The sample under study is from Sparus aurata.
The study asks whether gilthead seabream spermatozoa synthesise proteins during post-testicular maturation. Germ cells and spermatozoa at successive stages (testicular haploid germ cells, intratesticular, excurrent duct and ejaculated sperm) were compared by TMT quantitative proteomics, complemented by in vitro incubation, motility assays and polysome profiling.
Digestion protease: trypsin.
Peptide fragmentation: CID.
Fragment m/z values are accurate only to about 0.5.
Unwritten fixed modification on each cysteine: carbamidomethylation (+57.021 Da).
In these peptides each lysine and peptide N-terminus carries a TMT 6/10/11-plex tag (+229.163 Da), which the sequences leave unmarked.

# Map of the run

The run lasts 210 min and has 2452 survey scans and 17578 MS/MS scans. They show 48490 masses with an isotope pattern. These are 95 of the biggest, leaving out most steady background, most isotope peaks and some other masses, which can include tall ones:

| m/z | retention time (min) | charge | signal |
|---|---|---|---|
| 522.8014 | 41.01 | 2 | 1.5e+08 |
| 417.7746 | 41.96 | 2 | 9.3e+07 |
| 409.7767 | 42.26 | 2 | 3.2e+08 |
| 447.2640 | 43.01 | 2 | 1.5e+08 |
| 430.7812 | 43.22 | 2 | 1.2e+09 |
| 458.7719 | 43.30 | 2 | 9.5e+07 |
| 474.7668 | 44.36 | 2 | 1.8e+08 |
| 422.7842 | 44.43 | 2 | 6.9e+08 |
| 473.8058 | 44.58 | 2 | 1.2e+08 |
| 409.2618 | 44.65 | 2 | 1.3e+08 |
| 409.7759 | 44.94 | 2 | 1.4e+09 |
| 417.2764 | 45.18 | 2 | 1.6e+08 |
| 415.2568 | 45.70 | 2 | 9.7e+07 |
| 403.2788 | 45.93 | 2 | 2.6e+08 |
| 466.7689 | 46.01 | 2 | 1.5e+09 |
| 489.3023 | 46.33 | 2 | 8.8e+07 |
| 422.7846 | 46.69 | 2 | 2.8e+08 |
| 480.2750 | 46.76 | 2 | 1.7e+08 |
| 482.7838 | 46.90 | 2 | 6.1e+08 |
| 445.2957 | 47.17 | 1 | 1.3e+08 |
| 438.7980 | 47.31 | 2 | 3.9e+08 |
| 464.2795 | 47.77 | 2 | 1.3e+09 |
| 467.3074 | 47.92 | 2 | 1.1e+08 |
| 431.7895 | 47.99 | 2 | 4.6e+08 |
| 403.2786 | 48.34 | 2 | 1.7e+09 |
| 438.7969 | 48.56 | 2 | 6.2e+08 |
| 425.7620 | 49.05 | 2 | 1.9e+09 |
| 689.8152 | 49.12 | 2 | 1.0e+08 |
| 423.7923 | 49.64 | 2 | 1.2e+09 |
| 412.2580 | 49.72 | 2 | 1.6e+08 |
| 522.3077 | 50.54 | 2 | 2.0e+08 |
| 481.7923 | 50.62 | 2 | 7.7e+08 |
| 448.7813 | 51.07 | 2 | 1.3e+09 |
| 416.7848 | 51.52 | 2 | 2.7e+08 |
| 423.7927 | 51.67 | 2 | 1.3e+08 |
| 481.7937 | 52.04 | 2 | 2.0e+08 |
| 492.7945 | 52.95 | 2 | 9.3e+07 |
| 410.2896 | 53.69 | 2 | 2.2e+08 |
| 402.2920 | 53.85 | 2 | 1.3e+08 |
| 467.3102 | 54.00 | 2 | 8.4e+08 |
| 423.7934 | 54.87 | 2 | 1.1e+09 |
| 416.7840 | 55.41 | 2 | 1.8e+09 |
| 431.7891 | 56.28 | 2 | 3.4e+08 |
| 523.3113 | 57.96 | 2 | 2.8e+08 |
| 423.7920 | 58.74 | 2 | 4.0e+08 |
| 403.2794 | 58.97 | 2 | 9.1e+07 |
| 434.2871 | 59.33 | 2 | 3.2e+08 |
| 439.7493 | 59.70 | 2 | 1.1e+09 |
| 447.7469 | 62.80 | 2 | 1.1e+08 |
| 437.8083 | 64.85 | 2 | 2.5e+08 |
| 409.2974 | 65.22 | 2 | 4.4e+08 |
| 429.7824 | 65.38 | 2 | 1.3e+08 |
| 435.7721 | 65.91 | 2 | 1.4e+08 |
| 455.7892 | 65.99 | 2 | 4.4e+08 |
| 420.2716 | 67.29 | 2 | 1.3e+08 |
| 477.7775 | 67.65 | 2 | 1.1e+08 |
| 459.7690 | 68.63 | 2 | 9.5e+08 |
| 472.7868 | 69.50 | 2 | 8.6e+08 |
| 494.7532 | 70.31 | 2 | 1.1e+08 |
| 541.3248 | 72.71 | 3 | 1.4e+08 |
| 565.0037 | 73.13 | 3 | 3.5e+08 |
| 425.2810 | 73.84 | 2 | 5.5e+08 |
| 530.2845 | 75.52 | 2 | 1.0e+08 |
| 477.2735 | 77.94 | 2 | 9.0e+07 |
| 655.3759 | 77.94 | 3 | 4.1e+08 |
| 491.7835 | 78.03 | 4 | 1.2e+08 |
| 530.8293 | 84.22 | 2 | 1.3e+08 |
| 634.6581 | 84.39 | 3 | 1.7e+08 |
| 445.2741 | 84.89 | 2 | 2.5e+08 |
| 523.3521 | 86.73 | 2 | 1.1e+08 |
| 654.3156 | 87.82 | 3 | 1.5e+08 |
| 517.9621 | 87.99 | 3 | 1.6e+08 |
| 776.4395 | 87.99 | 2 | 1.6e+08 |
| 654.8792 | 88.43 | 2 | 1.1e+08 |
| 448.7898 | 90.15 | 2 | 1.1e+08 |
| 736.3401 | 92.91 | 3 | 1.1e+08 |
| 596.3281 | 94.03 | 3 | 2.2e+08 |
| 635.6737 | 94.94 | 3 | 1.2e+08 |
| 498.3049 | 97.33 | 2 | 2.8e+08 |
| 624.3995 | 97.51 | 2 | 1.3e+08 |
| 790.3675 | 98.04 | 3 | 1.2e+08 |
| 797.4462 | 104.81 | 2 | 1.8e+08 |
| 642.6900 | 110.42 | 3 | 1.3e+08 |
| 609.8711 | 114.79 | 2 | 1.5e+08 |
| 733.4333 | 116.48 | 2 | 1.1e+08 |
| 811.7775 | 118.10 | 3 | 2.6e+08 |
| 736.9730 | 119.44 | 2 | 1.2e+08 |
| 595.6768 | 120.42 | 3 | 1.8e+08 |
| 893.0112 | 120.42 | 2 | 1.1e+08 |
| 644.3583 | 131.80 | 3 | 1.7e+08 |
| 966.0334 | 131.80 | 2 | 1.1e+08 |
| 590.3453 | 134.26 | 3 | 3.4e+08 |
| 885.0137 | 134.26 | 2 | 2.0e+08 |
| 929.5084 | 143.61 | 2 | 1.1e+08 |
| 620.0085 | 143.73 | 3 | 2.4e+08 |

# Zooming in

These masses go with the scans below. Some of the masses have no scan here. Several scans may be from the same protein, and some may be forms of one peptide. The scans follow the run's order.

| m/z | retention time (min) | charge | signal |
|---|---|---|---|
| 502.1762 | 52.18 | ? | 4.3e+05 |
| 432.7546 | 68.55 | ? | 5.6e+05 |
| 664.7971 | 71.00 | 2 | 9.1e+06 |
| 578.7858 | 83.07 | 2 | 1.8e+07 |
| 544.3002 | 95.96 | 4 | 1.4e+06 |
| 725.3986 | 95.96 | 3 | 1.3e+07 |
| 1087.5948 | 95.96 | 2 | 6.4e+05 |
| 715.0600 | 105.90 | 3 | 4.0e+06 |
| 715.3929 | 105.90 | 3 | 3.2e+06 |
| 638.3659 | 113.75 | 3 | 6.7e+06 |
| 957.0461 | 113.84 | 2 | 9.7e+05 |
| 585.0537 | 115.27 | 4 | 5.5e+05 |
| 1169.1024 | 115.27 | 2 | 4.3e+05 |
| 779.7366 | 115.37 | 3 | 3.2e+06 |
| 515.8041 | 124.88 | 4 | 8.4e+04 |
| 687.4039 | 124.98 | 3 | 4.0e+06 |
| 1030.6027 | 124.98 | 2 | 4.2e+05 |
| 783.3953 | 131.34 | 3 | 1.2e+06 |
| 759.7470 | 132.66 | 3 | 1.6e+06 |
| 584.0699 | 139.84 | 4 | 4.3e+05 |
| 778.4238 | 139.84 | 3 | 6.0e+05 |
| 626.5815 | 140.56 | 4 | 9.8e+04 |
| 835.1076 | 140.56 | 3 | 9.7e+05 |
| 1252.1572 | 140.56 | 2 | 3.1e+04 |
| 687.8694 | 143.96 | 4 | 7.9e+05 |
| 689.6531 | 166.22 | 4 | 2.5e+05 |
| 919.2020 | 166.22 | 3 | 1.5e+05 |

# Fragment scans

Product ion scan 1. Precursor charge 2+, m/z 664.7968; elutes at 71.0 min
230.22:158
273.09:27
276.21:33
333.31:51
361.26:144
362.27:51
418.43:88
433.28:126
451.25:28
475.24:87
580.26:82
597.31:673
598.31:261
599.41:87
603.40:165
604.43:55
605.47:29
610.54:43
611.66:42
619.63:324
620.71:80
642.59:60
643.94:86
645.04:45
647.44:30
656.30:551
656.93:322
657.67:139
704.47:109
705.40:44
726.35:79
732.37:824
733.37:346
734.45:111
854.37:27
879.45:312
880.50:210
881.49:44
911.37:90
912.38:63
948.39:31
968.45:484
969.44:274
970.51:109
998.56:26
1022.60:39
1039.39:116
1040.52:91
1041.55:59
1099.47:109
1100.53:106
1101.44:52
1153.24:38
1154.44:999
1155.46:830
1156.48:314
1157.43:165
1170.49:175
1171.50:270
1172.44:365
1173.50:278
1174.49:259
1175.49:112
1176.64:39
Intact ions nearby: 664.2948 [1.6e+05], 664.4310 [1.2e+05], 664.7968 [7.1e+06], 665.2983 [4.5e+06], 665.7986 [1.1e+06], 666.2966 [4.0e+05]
Interpretation: MGGQEFCDR
P(correct): 99%
Protein: Atlastin 3 (ATL3, A0A671UIP9)
Assignments:
597.31 y4+
726.35 y5+
854.37 y6+
911.37 y7+
968.45 y8+
361.26 b1+
475.24 b3+
603.40 b4+
732.37 b5+
879.45 b6+
1039.39 b7+
1154.44 b8+
273.09 y2-NH3+
433.28 y3-NH3+
580.26 y4-NH3+
1022.60 b7-NH3+
333.31 a1+
362.27 b1+ M+1
598.31 y4+ M+1
604.43 b4+ M+1
733.37 b5+ M+1
880.50 b6+ M+1
912.38 y7+ M+1
969.44 y8+ M+1
1040.52 b7+ M+1
1155.46 b8+ M+1

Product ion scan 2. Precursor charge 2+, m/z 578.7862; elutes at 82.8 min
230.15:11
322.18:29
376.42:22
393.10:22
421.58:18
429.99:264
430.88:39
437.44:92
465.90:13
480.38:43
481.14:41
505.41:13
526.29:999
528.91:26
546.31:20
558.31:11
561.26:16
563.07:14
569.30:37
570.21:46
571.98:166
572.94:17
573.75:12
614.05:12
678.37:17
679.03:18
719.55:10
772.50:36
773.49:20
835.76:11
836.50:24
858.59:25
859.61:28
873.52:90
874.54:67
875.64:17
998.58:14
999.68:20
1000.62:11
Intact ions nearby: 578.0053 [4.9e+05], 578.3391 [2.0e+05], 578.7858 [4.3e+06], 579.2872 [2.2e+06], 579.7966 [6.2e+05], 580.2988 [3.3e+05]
Interpretation: no peptide assigned

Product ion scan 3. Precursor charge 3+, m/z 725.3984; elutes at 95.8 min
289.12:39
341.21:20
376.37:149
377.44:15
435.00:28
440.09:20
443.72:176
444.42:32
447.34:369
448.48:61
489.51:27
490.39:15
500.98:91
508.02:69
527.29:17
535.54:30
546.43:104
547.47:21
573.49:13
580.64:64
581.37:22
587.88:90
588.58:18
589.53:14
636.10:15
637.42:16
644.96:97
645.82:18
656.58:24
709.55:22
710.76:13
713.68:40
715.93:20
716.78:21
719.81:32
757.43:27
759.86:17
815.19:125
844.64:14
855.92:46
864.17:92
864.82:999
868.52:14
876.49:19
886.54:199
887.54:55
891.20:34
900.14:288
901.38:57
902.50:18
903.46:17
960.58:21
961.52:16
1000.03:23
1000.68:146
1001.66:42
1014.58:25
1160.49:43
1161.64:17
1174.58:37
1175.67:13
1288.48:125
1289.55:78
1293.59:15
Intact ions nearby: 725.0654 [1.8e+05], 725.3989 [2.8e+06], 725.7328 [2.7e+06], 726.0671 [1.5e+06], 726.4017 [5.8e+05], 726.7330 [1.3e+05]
Interpretation: LIAETSGVCQPDQVAK
P(correct): 99%
Protein: 3-dehydrosphinganine reductase (KDSR, A0A671YY09)
Assignments:
376.37 y1+
447.34 y2+
546.43 y3+
886.54 y6+
443.72 y6++
1014.58 y7+
508.02 y7++
1174.58 y8+
587.88 y8++
709.55 y11++
757.43 b5+
1000.68 b8+
500.98 b8++
1160.49 b9+
1288.48 b10+
644.96 b10++
815.19 b13++
864.82 b14++
900.14 b15++
891.20 b15-H2O++
377.44 y1+ M+1
448.48 y2+ M+1
547.47 y3+ M+1
887.54 y6+ M+1
1001.66 b8+ M+1
1161.64 b9+ M+1
1175.67 y8+ M+1
1289.55 b10+ M+1

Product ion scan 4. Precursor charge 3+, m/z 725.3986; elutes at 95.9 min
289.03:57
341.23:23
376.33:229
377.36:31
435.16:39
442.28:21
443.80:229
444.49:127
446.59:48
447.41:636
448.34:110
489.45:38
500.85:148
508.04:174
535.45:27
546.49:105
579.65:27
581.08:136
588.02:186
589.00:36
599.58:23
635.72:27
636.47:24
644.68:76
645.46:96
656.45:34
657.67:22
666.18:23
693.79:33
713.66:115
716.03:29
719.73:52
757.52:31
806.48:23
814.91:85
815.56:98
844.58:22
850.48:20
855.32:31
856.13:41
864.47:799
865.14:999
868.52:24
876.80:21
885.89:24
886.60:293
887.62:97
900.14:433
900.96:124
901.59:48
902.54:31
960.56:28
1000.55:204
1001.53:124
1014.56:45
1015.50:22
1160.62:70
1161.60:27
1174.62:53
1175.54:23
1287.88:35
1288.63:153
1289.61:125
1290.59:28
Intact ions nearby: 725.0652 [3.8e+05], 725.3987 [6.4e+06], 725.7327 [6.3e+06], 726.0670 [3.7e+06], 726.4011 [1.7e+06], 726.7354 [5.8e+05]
Same precursor as scan 3 and at about the same time. Recurring here: scan 3's y2+, y3+, y6+, y6++, y7+, y7++, y8+ and y8++.
Interpretation: LIAETSGVCQPDQVAK
P(correct): 99%
Protein: 3-dehydrosphinganine reductase (KDSR, A0A671YY09)
Assignments:
376.33 y1+
447.41 y2+
546.49 y3+
886.60 y6+
443.80 y6++
1014.56 y7+
508.04 y7++
1174.62 y8+
588.02 y8++
757.52 b5+
844.58 b6+
901.59 b7+
1000.55 b8+
500.85 b8++
1160.62 b9+
581.08 b9++
1288.63 b10+
814.91 b13++
864.47 b14++
900.14 b15++
868.52 y6-H2O+
377.36 y1+ M+1
448.34 y2+ M+1
887.62 y6+ M+1
902.54 b7+ M+1
1001.53 b8+ M+1
1015.50 y7+ M+1
1161.60 b9+ M+1
1175.54 y8+ M+1
1289.61 b10+ M+1

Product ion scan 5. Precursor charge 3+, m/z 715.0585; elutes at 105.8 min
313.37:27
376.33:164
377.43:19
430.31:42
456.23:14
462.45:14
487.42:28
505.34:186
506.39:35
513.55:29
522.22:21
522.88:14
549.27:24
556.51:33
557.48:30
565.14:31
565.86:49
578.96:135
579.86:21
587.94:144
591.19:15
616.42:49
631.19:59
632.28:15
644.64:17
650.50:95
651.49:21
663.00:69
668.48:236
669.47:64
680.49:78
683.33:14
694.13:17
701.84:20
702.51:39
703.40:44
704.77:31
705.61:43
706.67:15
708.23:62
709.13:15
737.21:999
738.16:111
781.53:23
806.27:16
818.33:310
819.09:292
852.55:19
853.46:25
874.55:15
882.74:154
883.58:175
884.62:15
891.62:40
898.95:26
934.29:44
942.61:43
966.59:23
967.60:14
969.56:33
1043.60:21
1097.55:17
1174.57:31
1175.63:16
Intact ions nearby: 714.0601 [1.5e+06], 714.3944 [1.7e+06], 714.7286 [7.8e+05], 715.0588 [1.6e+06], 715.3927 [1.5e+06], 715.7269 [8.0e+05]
Interpretation: VQNATLAVANITNADAATR
P(correct): 60%
Protein: Stomatin (stom, A0A671YV09), if the peptide is right
Assignments:
663.00 b11++

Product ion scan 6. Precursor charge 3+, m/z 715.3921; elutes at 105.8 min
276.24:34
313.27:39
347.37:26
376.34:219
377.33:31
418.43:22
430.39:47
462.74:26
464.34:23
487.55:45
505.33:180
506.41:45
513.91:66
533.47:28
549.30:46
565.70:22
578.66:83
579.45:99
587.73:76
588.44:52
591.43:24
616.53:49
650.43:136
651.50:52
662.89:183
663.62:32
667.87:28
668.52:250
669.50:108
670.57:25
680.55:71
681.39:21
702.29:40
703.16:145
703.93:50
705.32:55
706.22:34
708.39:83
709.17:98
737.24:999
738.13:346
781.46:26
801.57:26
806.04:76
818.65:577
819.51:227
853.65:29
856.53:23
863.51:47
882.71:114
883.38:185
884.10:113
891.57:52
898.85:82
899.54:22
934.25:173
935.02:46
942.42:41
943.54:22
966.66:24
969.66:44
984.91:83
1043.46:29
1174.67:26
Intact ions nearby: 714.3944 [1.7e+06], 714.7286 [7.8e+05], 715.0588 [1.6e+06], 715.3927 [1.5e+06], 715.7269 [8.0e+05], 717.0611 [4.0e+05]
Interpretation: VQNATLAVANITNADAATR via the M+1 peak
P(correct): 90%
Protein: Stomatin (stom, A0A671YV09)
Assignments:
276.24 y2+
347.37 y3+
418.43 y4+
856.53 b6+
549.30 b9++
662.89 b11++
806.04 b14++
863.51 b15++
984.91 b18++
898.85 b16++ or y18-H2O++
709.17 precursor-H2O+++

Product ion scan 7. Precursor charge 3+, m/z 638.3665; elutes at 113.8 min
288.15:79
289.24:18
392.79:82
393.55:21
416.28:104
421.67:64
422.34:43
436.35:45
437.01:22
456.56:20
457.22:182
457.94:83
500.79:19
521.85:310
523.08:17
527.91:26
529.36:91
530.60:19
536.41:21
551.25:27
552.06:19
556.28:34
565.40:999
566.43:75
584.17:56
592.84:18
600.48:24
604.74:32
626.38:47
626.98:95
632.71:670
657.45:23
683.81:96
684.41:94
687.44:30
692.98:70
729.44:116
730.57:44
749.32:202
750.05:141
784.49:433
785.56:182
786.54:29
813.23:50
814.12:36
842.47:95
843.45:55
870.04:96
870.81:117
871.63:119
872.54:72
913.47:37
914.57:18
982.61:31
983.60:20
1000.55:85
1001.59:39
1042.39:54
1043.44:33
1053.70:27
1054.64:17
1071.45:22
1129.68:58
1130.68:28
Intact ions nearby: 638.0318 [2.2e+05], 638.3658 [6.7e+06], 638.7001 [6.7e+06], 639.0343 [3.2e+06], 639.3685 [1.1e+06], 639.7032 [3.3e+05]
Interpretation: EASLVIAESPSALQLR
P(correct): 99%
Protein: Stomatin (stom, A0A671YV09)
Assignments:
288.15 y2+
416.28 y3+
529.36 y4+
600.48 y5+
687.44 y6+
784.49 y7+
392.79 y7++
871.63 y8+
436.35 y8++
1000.55 y9+
536.41 y10++
729.44 b5+
842.47 b6+
913.47 b7+
521.85 b8++
1129.68 b9+
565.40 b9++
657.45 b11++
692.98 b12++
749.32 b13++
870.04 b15++
556.28 b9-H2O++
683.81 b12-H2O++
632.71 precursor-H2O+++
730.57 b5+ M+1
785.56 y7+ M+1
843.45 b6+ M+1
872.54 y8+ M+1
914.57 b7+ M+1
1001.59 y9+ M+1
1130.68 b9+ M+1

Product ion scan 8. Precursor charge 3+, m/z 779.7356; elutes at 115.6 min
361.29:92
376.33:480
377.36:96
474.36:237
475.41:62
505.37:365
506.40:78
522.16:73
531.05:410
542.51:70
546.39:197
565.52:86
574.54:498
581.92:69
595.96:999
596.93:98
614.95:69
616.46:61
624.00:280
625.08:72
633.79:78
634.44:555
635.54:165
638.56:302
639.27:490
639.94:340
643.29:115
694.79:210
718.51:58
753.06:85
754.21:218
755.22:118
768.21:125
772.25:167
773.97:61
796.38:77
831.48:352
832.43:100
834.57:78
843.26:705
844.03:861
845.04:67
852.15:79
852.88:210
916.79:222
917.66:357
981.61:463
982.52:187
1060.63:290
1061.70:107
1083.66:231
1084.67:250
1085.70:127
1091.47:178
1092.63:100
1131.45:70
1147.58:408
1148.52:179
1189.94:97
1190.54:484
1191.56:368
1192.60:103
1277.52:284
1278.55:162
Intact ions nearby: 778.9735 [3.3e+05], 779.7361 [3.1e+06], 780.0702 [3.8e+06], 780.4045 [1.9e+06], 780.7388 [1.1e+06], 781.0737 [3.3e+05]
Interpretation: VCGGDLPYVSPESLEEK
P(correct): 99%
Protein: Atlastin 3 (ATL3, A0A671UIP9)
Assignments:
376.33 y1+
505.37 y2+
634.44 y3+
834.57 y5+
1060.63 y7+
531.05 y7++
1147.58 y8+
574.54 y8++
624.00 y9++
754.21 y11++
546.39 b3+
718.51 b5+
831.48 b6+
1091.47 b8+
1190.54 b9+
595.96 b9++
639.27 b10++
852.88 b14++
981.61 b16++
616.46 y3-H2O+
565.52 y8-H2O++
614.95 y9-H2O++
773.97 precursor-H2O+++
377.36 y1+ M+1
506.40 y2+ M+1
635.54 y3+ M+1
832.43 b6+ M+1
1061.70 y7+ M+1
1092.63 b8+ M+1
1148.52 y8+ M+1
1191.56 b9+ M+1

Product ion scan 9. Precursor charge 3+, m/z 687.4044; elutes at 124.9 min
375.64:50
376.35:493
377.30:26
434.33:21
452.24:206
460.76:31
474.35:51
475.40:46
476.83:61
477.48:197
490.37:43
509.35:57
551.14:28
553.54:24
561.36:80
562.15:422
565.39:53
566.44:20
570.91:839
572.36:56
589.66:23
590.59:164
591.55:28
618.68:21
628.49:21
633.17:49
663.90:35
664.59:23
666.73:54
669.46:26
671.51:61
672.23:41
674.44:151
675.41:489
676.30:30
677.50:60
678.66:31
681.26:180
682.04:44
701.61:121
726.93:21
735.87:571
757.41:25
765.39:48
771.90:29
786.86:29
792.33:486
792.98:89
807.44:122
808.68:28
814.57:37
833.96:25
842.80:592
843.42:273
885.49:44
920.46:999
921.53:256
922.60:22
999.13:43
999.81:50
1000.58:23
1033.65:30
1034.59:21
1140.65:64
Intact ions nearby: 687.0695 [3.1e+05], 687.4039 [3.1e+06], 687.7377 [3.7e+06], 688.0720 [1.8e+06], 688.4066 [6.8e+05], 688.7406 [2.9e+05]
Interpretation: TITFDIPPQEVLTK
P(correct): 90%
Protein: Stomatin (stom, A0A671YV09)
Assignments:
376.35 y1+
477.48 y2+
590.59 y3+
1140.65 y8+
570.91 y8++
807.44 b5+
920.46 b6+
735.87 b11++
792.33 b12++
842.80 b13++
572.36 y3-H2O+
674.44 b4-H2O+
377.30 y1+ M+1
591.55 y3+ M+1
921.53 b6+ M+1

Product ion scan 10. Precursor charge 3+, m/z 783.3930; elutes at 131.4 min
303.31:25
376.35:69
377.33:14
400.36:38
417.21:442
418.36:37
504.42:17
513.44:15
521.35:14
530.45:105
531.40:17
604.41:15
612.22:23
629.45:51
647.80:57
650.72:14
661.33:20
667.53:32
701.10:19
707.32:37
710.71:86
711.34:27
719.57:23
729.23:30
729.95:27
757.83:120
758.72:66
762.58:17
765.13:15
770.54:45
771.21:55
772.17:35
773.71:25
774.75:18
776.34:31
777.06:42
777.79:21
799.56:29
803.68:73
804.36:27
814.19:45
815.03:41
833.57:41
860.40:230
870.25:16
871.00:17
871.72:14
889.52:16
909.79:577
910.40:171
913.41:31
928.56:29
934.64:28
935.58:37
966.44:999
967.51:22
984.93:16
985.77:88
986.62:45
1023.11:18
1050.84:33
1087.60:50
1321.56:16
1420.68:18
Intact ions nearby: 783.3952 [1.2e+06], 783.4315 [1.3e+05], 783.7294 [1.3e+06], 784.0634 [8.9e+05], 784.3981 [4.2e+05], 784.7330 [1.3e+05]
Interpretation: LGGTIDDCEMVEGLVLNQR
P(correct): 90%
Protein: T-complex protein 1 subunit delta (CCT4, A0A671TEU4)
Assignments:
303.31 y2+
417.21 y3+
530.45 y4+
629.45 y5+
799.56 y7+
928.56 y8+
661.33 b10++
1420.68 b11+
710.71 b11++
860.40 b14++
909.79 b15++
966.44 b16++
1087.60 b18++
418.36 y3+ M+1
531.40 y4+ M+1

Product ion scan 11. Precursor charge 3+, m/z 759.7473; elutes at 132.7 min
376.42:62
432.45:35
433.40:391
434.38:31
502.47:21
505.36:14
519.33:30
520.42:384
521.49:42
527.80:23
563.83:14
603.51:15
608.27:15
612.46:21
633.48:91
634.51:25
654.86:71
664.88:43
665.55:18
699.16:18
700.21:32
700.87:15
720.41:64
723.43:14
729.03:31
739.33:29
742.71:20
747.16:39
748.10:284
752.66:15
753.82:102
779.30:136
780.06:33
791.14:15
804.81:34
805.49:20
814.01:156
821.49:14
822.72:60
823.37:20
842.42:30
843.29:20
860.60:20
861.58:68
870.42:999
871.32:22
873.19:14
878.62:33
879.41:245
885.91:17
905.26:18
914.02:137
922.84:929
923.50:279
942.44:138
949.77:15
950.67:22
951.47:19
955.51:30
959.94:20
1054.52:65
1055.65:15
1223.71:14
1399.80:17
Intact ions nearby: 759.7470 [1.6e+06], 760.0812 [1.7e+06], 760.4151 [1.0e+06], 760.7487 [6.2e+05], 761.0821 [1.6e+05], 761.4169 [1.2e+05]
Interpretation: LGPVDMLVNCAGTSISGK
P(correct): 99%
Protein: 3-dehydrosphinganine reductase (KDSR, A0A671YY09)
Assignments:
376.42 y1+
433.40 y2+
520.42 y3+
633.48 y4+
720.41 y5+
878.62 y7+
1223.71 y10+
612.46 y10++
842.42 b6+
955.51 b7+
1054.52 b8+
664.88 b10++
1399.80 b11+
729.03 b12++
779.30 b13++
879.41 b15++
922.84 b16++
502.47 y3-H2O+
860.60 y7-H2O+
861.58 y7-NH3+
814.01 b14-H2O++
870.42 b15-H2O++
914.02 b16-H2O++
942.44 b17-H2O++
753.82 precursor-H2O+++
434.38 y2+ M+1
521.49 y3+ M+1
634.51 y4+ M+1
843.29 b6+ M+1
1055.65 b8+ M+1

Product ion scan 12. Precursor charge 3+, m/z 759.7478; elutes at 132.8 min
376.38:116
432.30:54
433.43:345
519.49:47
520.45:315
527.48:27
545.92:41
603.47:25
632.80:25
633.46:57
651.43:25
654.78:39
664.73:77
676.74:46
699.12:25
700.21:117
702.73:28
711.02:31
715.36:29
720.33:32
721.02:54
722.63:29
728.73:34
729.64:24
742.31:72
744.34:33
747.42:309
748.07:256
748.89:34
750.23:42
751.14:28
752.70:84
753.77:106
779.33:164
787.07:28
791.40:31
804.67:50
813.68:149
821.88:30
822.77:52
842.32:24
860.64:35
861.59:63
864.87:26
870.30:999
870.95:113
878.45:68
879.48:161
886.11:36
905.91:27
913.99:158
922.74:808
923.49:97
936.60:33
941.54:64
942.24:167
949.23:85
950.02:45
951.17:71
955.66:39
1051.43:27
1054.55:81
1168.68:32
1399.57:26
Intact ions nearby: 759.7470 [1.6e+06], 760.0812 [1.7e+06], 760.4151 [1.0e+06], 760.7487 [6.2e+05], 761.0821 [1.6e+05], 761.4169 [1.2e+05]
The same precursor as scan 11 and at about the same time. The peaks in common include that scan's b13++, b15++, b16++, y1+, y2+, y3+, y4+ and y7+.
Interpretation: LGPVDMLVNCAGTSISGK
P(correct): 99%
Protein: 3-dehydrosphinganine reductase (KDSR, A0A671YY09)
Assignments:
376.38 y1+
433.43 y2+
520.45 y3+
633.46 y4+
878.45 y7+
955.66 b7+
1054.55 b8+
1168.68 b9+
700.21 b11++
779.33 b13++
879.48 b15++
922.74 b16++
861.59 y7-NH3+
870.30 b15-H2O++
913.99 b16-H2O++
753.77 precursor-H2O+++

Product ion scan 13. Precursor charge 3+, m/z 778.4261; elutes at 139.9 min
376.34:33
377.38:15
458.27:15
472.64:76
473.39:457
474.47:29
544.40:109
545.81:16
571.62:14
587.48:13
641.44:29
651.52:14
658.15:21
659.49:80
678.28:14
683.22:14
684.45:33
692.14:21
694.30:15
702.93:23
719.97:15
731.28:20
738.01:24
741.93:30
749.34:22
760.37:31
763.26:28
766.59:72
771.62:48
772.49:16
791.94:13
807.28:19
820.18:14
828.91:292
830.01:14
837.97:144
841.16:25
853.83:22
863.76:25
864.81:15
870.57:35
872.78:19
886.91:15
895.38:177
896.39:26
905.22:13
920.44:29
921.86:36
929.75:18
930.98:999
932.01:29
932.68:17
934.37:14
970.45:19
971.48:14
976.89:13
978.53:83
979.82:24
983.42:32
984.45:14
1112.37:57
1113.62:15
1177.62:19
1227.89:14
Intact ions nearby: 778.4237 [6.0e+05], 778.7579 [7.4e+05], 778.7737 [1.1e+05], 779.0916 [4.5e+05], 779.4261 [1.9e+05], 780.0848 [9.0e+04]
Interpretation: EVLLSVLEDCSSLDAPK
P(correct): 99%
Protein: BLUF domain-containing protein (tex47, A0A671WNP8)
Assignments:
376.34 y1+
473.39 y2+
544.40 y3+
659.49 y4+
684.45 b4+
771.62 b5+
870.57 b6+
738.01 b11++
837.97 b13++
895.38 b14++
930.98 b15++
641.44 y4-H2O+
828.91 b13-H2O++
474.47 y2+ M+1

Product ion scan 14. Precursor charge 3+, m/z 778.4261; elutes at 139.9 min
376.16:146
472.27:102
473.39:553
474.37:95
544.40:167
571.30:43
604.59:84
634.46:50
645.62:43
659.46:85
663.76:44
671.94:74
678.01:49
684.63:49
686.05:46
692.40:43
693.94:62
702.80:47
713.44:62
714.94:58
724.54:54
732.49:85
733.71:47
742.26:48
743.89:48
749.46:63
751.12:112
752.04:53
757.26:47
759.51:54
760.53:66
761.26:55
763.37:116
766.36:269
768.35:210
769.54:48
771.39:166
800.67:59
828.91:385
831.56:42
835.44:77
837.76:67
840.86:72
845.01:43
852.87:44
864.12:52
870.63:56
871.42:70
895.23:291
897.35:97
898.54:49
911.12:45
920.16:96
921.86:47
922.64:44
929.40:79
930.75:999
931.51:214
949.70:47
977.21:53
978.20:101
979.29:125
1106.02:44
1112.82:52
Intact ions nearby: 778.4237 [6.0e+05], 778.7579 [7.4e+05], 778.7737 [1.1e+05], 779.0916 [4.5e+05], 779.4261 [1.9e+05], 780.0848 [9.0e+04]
The same precursor as scan 13 and at about the same time. Recurring here: scan 13's b4+, b5+, b6+, b15++, y1+, y2+, y3+ and y4+.
Interpretation: EVLLSVLEDCSSLDAPK
P(correct): 99%
Protein: BLUF domain-containing protein (tex47, A0A671WNP8)
Assignments:
376.16 y1+
473.39 y2+
544.40 y3+
659.46 y4+
732.49 y11++
571.30 b3+
684.63 b4+
771.39 b5+
870.63 b6+
1112.82 b8+
930.75 b15++
828.91 b13-H2O++
979.29 y16-H2O++ or b16++
474.37 y2+ M+1

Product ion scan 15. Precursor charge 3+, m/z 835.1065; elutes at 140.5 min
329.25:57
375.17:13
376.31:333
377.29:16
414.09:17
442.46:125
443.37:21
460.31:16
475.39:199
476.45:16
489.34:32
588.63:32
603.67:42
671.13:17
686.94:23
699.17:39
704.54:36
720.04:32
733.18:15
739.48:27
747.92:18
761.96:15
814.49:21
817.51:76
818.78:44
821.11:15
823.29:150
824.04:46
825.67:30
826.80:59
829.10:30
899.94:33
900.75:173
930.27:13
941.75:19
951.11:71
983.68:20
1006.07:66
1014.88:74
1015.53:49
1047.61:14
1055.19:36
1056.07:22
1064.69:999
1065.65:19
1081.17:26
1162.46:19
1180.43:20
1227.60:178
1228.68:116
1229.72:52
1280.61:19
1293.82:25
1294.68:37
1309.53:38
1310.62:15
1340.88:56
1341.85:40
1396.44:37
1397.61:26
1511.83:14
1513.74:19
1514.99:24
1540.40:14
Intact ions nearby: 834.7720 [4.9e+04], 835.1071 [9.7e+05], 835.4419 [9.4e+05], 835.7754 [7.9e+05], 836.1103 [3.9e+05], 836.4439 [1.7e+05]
Interpretation: LLSEEVFDFSSGQMTQVK
P(correct): 99%
Protein: Exportin-1 (XPO1, A0A671VQ77)
Assignments:
376.31 y1+
475.39 y2+
704.54 y4+
1081.17 y17++
1309.53 b9+
699.17 b10++
951.11 b15++
1064.69 b17++
817.51 y5-H2O+
720.04 y11-H2O++
1006.07 b16-H2O++
900.75 b14++ or b6+
377.29 y1+ M+1
476.45 y2+ M+1
1310.62 b9+ M+1

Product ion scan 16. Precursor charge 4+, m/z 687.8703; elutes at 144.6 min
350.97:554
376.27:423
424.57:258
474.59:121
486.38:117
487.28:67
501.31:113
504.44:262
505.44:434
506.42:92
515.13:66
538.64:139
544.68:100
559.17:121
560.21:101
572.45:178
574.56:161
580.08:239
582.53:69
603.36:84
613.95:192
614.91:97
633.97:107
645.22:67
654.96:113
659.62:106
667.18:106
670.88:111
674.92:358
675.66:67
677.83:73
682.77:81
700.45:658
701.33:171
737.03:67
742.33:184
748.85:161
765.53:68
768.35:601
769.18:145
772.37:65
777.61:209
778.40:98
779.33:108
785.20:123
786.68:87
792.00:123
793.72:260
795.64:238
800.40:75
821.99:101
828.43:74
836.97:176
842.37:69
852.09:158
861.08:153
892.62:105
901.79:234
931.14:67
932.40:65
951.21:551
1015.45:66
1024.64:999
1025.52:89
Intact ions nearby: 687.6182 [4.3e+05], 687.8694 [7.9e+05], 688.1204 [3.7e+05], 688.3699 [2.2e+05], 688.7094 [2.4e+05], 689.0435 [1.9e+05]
Interpretation: GGSEPETTGIQLWSEVFPVQK via the M+1 peak
P(correct): 99%
Protein: Atlastin 3 (ATL3, A0A671UIP9)
Assignments:
376.27 y1+
504.44 y2+
603.36 y3+
700.45 y4+
350.97 y4++
674.92 y9++
795.64 y11++
852.09 y12++
931.14 y14++
580.08 b10++
793.72 b13++
836.97 b14++
901.79 b15++
951.21 b16++
1024.64 b17++
768.35 b6-H2O+
892.62 b15-H2O++
1015.45 b17-H2O++
701.33 y4+ M+1
769.18 b6-H2O+ M+1

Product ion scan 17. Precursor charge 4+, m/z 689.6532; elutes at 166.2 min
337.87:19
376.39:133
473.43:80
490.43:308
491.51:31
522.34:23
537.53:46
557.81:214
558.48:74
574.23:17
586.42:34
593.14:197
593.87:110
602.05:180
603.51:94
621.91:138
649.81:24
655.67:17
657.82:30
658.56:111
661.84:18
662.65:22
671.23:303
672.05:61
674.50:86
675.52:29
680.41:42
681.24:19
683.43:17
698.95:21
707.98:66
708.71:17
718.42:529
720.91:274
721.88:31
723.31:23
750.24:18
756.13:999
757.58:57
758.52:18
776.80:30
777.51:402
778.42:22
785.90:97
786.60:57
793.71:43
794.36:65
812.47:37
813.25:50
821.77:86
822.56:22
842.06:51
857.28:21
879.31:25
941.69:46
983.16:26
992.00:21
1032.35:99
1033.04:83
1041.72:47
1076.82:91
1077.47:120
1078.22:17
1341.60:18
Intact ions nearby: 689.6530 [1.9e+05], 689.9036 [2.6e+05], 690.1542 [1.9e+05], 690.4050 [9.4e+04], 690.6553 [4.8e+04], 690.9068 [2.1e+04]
Interpretation: TVGVTIDQAAGVVLEQATVALNK
P(correct): 99%
Protein: Atlastin 3 (ATL3, A0A671UIP9)
Assignments:
376.39 y1+
490.43 y2+
603.51 y3+
674.50 y4+
537.53 y8++
602.05 y9++
658.56 y10++
707.98 y11++
757.58 y12++
785.90 y13++
821.77 y14++
857.28 y15++
557.81 b9++
621.91 b11++
671.23 b12++
720.91 b13++
777.51 b14++
842.06 b15++
941.69 b17++
1041.72 b19++
1077.47 b20++
1076.82 y19-H2O++
662.65 b12-H2O++
983.16 b18-H2O++
473.43 y2-NH3+ or y7++
491.51 y2+ M+1
675.52 y4+ M+1

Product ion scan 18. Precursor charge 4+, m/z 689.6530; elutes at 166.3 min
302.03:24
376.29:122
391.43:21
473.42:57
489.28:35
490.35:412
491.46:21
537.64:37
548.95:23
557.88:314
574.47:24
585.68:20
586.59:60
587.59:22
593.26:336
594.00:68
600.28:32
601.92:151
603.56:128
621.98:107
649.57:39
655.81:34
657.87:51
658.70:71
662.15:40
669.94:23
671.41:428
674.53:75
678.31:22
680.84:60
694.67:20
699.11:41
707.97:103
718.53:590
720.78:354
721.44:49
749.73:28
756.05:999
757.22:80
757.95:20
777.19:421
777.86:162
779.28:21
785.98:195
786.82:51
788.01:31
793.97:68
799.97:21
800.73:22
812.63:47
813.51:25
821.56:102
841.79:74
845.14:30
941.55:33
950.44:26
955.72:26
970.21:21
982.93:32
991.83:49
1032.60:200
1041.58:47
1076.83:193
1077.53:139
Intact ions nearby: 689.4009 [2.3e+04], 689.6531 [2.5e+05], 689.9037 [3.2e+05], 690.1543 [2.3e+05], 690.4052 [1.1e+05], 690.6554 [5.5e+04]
The same precursor as scan 17 and at about the same time. Recurring here: that scan's y1+, y2+, y3+, y4+, y9++, y11++, y13++ and y14++.
Interpretation: TVGVTIDQAAGVVLEQATVALNK
P(correct): 99%
Protein: Atlastin 3 (ATL3, A0A671UIP9)
Assignments:
376.29 y1+
490.35 y2+
603.56 y3+
674.53 y4+
601.92 y9++
707.97 y11++
785.98 y13++
821.56 y14++
800.73 b6+
557.88 b9++
621.98 b11++
671.41 b12++
720.78 b13++
777.86 b14++
1077.53 b20++
1032.60 b19-H2O++
491.46 y2+ M+1

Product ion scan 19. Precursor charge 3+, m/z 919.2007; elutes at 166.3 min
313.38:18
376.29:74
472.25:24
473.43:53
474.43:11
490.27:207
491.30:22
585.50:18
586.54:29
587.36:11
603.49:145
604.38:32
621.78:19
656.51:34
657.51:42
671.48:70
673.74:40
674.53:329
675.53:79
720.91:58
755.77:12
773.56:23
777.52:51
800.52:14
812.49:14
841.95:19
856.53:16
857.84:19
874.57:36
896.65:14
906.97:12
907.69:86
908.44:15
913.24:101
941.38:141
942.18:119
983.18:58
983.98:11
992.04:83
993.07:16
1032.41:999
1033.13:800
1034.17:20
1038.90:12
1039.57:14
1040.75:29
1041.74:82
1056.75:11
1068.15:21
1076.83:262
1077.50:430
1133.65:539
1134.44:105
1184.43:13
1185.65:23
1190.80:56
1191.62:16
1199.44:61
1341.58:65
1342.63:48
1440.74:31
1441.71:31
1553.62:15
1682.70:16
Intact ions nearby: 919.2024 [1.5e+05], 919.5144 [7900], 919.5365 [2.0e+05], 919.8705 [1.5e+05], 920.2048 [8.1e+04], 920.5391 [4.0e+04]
The same neutral mass as scan 18, in a different charge state and at about the same time. Shared peaks include that scan's b12++, b13++, b20++, y1+, y2+, y3+ and y4+.
Interpretation: TVGVTIDQAAGVVLEQATVALNK
P(correct): 99%
Protein: Atlastin 3 (ATL3, A0A671UIP9)
Assignments:
376.29 y1+
490.27 y2+
603.49 y3+
674.53 y4+
773.56 y5+
874.57 y6+
1341.58 b12+
671.48 b12++
1440.74 b13+
720.91 b13++
941.38 b17++
992.04 b18++
1041.74 b19++
1077.50 b20++
1133.65 b21++
1190.80 b22++
472.25 y2-H2O+
656.51 y4-H2O+
657.51 y4-NH3+
983.18 b18-H2O++
1032.41 b19-H2O++
1068.15 b20-H2O++
913.24 precursor-H2O+++
491.30 y2+ M+1
604.38 y3+ M+1
675.53 y4+ M+1
1342.63 b12+ M+1
1441.71 b13+ M+1

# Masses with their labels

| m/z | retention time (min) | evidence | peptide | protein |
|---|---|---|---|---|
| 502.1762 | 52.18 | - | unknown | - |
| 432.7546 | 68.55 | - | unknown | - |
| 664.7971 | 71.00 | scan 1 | MGGQEFCDR | ATL3 |
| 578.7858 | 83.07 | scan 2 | unknown | - |
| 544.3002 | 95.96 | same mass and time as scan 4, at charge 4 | LIAETSGVCQPDQVAK | KDSR |
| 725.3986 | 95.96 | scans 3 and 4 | LIAETSGVCQPDQVAK | KDSR |
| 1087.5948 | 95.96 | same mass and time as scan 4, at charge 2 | LIAETSGVCQPDQVAK | KDSR |
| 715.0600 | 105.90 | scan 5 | VQNATLAVANITNADAATR (uncertain) | stom, if the peptide is right |
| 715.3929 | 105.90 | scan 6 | VQNATLAVANITNADAATR via the M+1 peak | stom |
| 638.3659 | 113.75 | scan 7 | EASLVIAESPSALQLR | stom |
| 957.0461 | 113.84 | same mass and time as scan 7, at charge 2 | EASLVIAESPSALQLR | stom |
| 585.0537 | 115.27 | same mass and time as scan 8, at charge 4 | VCGGDLPYVSPESLEEK | ATL3 |
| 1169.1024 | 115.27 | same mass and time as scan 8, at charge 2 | VCGGDLPYVSPESLEEK | ATL3 |
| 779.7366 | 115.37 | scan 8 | VCGGDLPYVSPESLEEK | ATL3 |
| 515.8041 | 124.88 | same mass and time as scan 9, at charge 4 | TITFDIPPQEVLTK | stom |
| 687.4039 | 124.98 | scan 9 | TITFDIPPQEVLTK | stom |
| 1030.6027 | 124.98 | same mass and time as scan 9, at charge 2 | TITFDIPPQEVLTK | stom |
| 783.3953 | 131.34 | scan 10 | LGGTIDDCEMVEGLVLNQR | CCT4 |
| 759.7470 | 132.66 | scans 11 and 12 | LGPVDMLVNCAGTSISGK | KDSR |
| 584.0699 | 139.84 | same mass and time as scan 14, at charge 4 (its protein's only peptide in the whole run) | EVLLSVLEDCSSLDAPK | tex47 (rests on one peptide) |
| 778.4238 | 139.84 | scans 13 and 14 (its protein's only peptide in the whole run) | EVLLSVLEDCSSLDAPK | tex47 (rests on one peptide) |
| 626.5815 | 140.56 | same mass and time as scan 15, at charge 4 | LLSEEVFDFSSGQMTQVK | XPO1 |
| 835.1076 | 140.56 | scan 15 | LLSEEVFDFSSGQMTQVK | XPO1 |
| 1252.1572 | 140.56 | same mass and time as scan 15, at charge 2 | LLSEEVFDFSSGQMTQVK | XPO1 |
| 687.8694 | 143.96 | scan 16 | GGSEPETTGIQLWSEVFPVQK via the M+1 peak | ATL3 |
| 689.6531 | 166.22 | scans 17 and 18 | TVGVTIDQAAGVVLEQATVALNK | ATL3 |
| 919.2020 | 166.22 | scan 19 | TVGVTIDQAAGVVLEQATVALNK | ATL3 |

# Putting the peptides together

- Scans 1, 8, 16, 17, 18 and 19: 4 peptides of Atlastin 3 (ATL3, A0A671UIP9). These scans cover residues 88-108, 348-364, 382-390 and 476-498 of its 511 residues.
- Scans 3, 4, 11 and 12: 2 peptides of 3-dehydrosphinganine reductase (KDSR, A0A671YY09). These scans cover residues 139-156 and 264-279 of its 359 residues.
- Scans 6, 7 and 9: 3 peptides of Stomatin (stom, A0A671YV09). These scans cover residues 111-124, 139-157 and 249-264 of its 295 residues. Scan 5 may belong here too.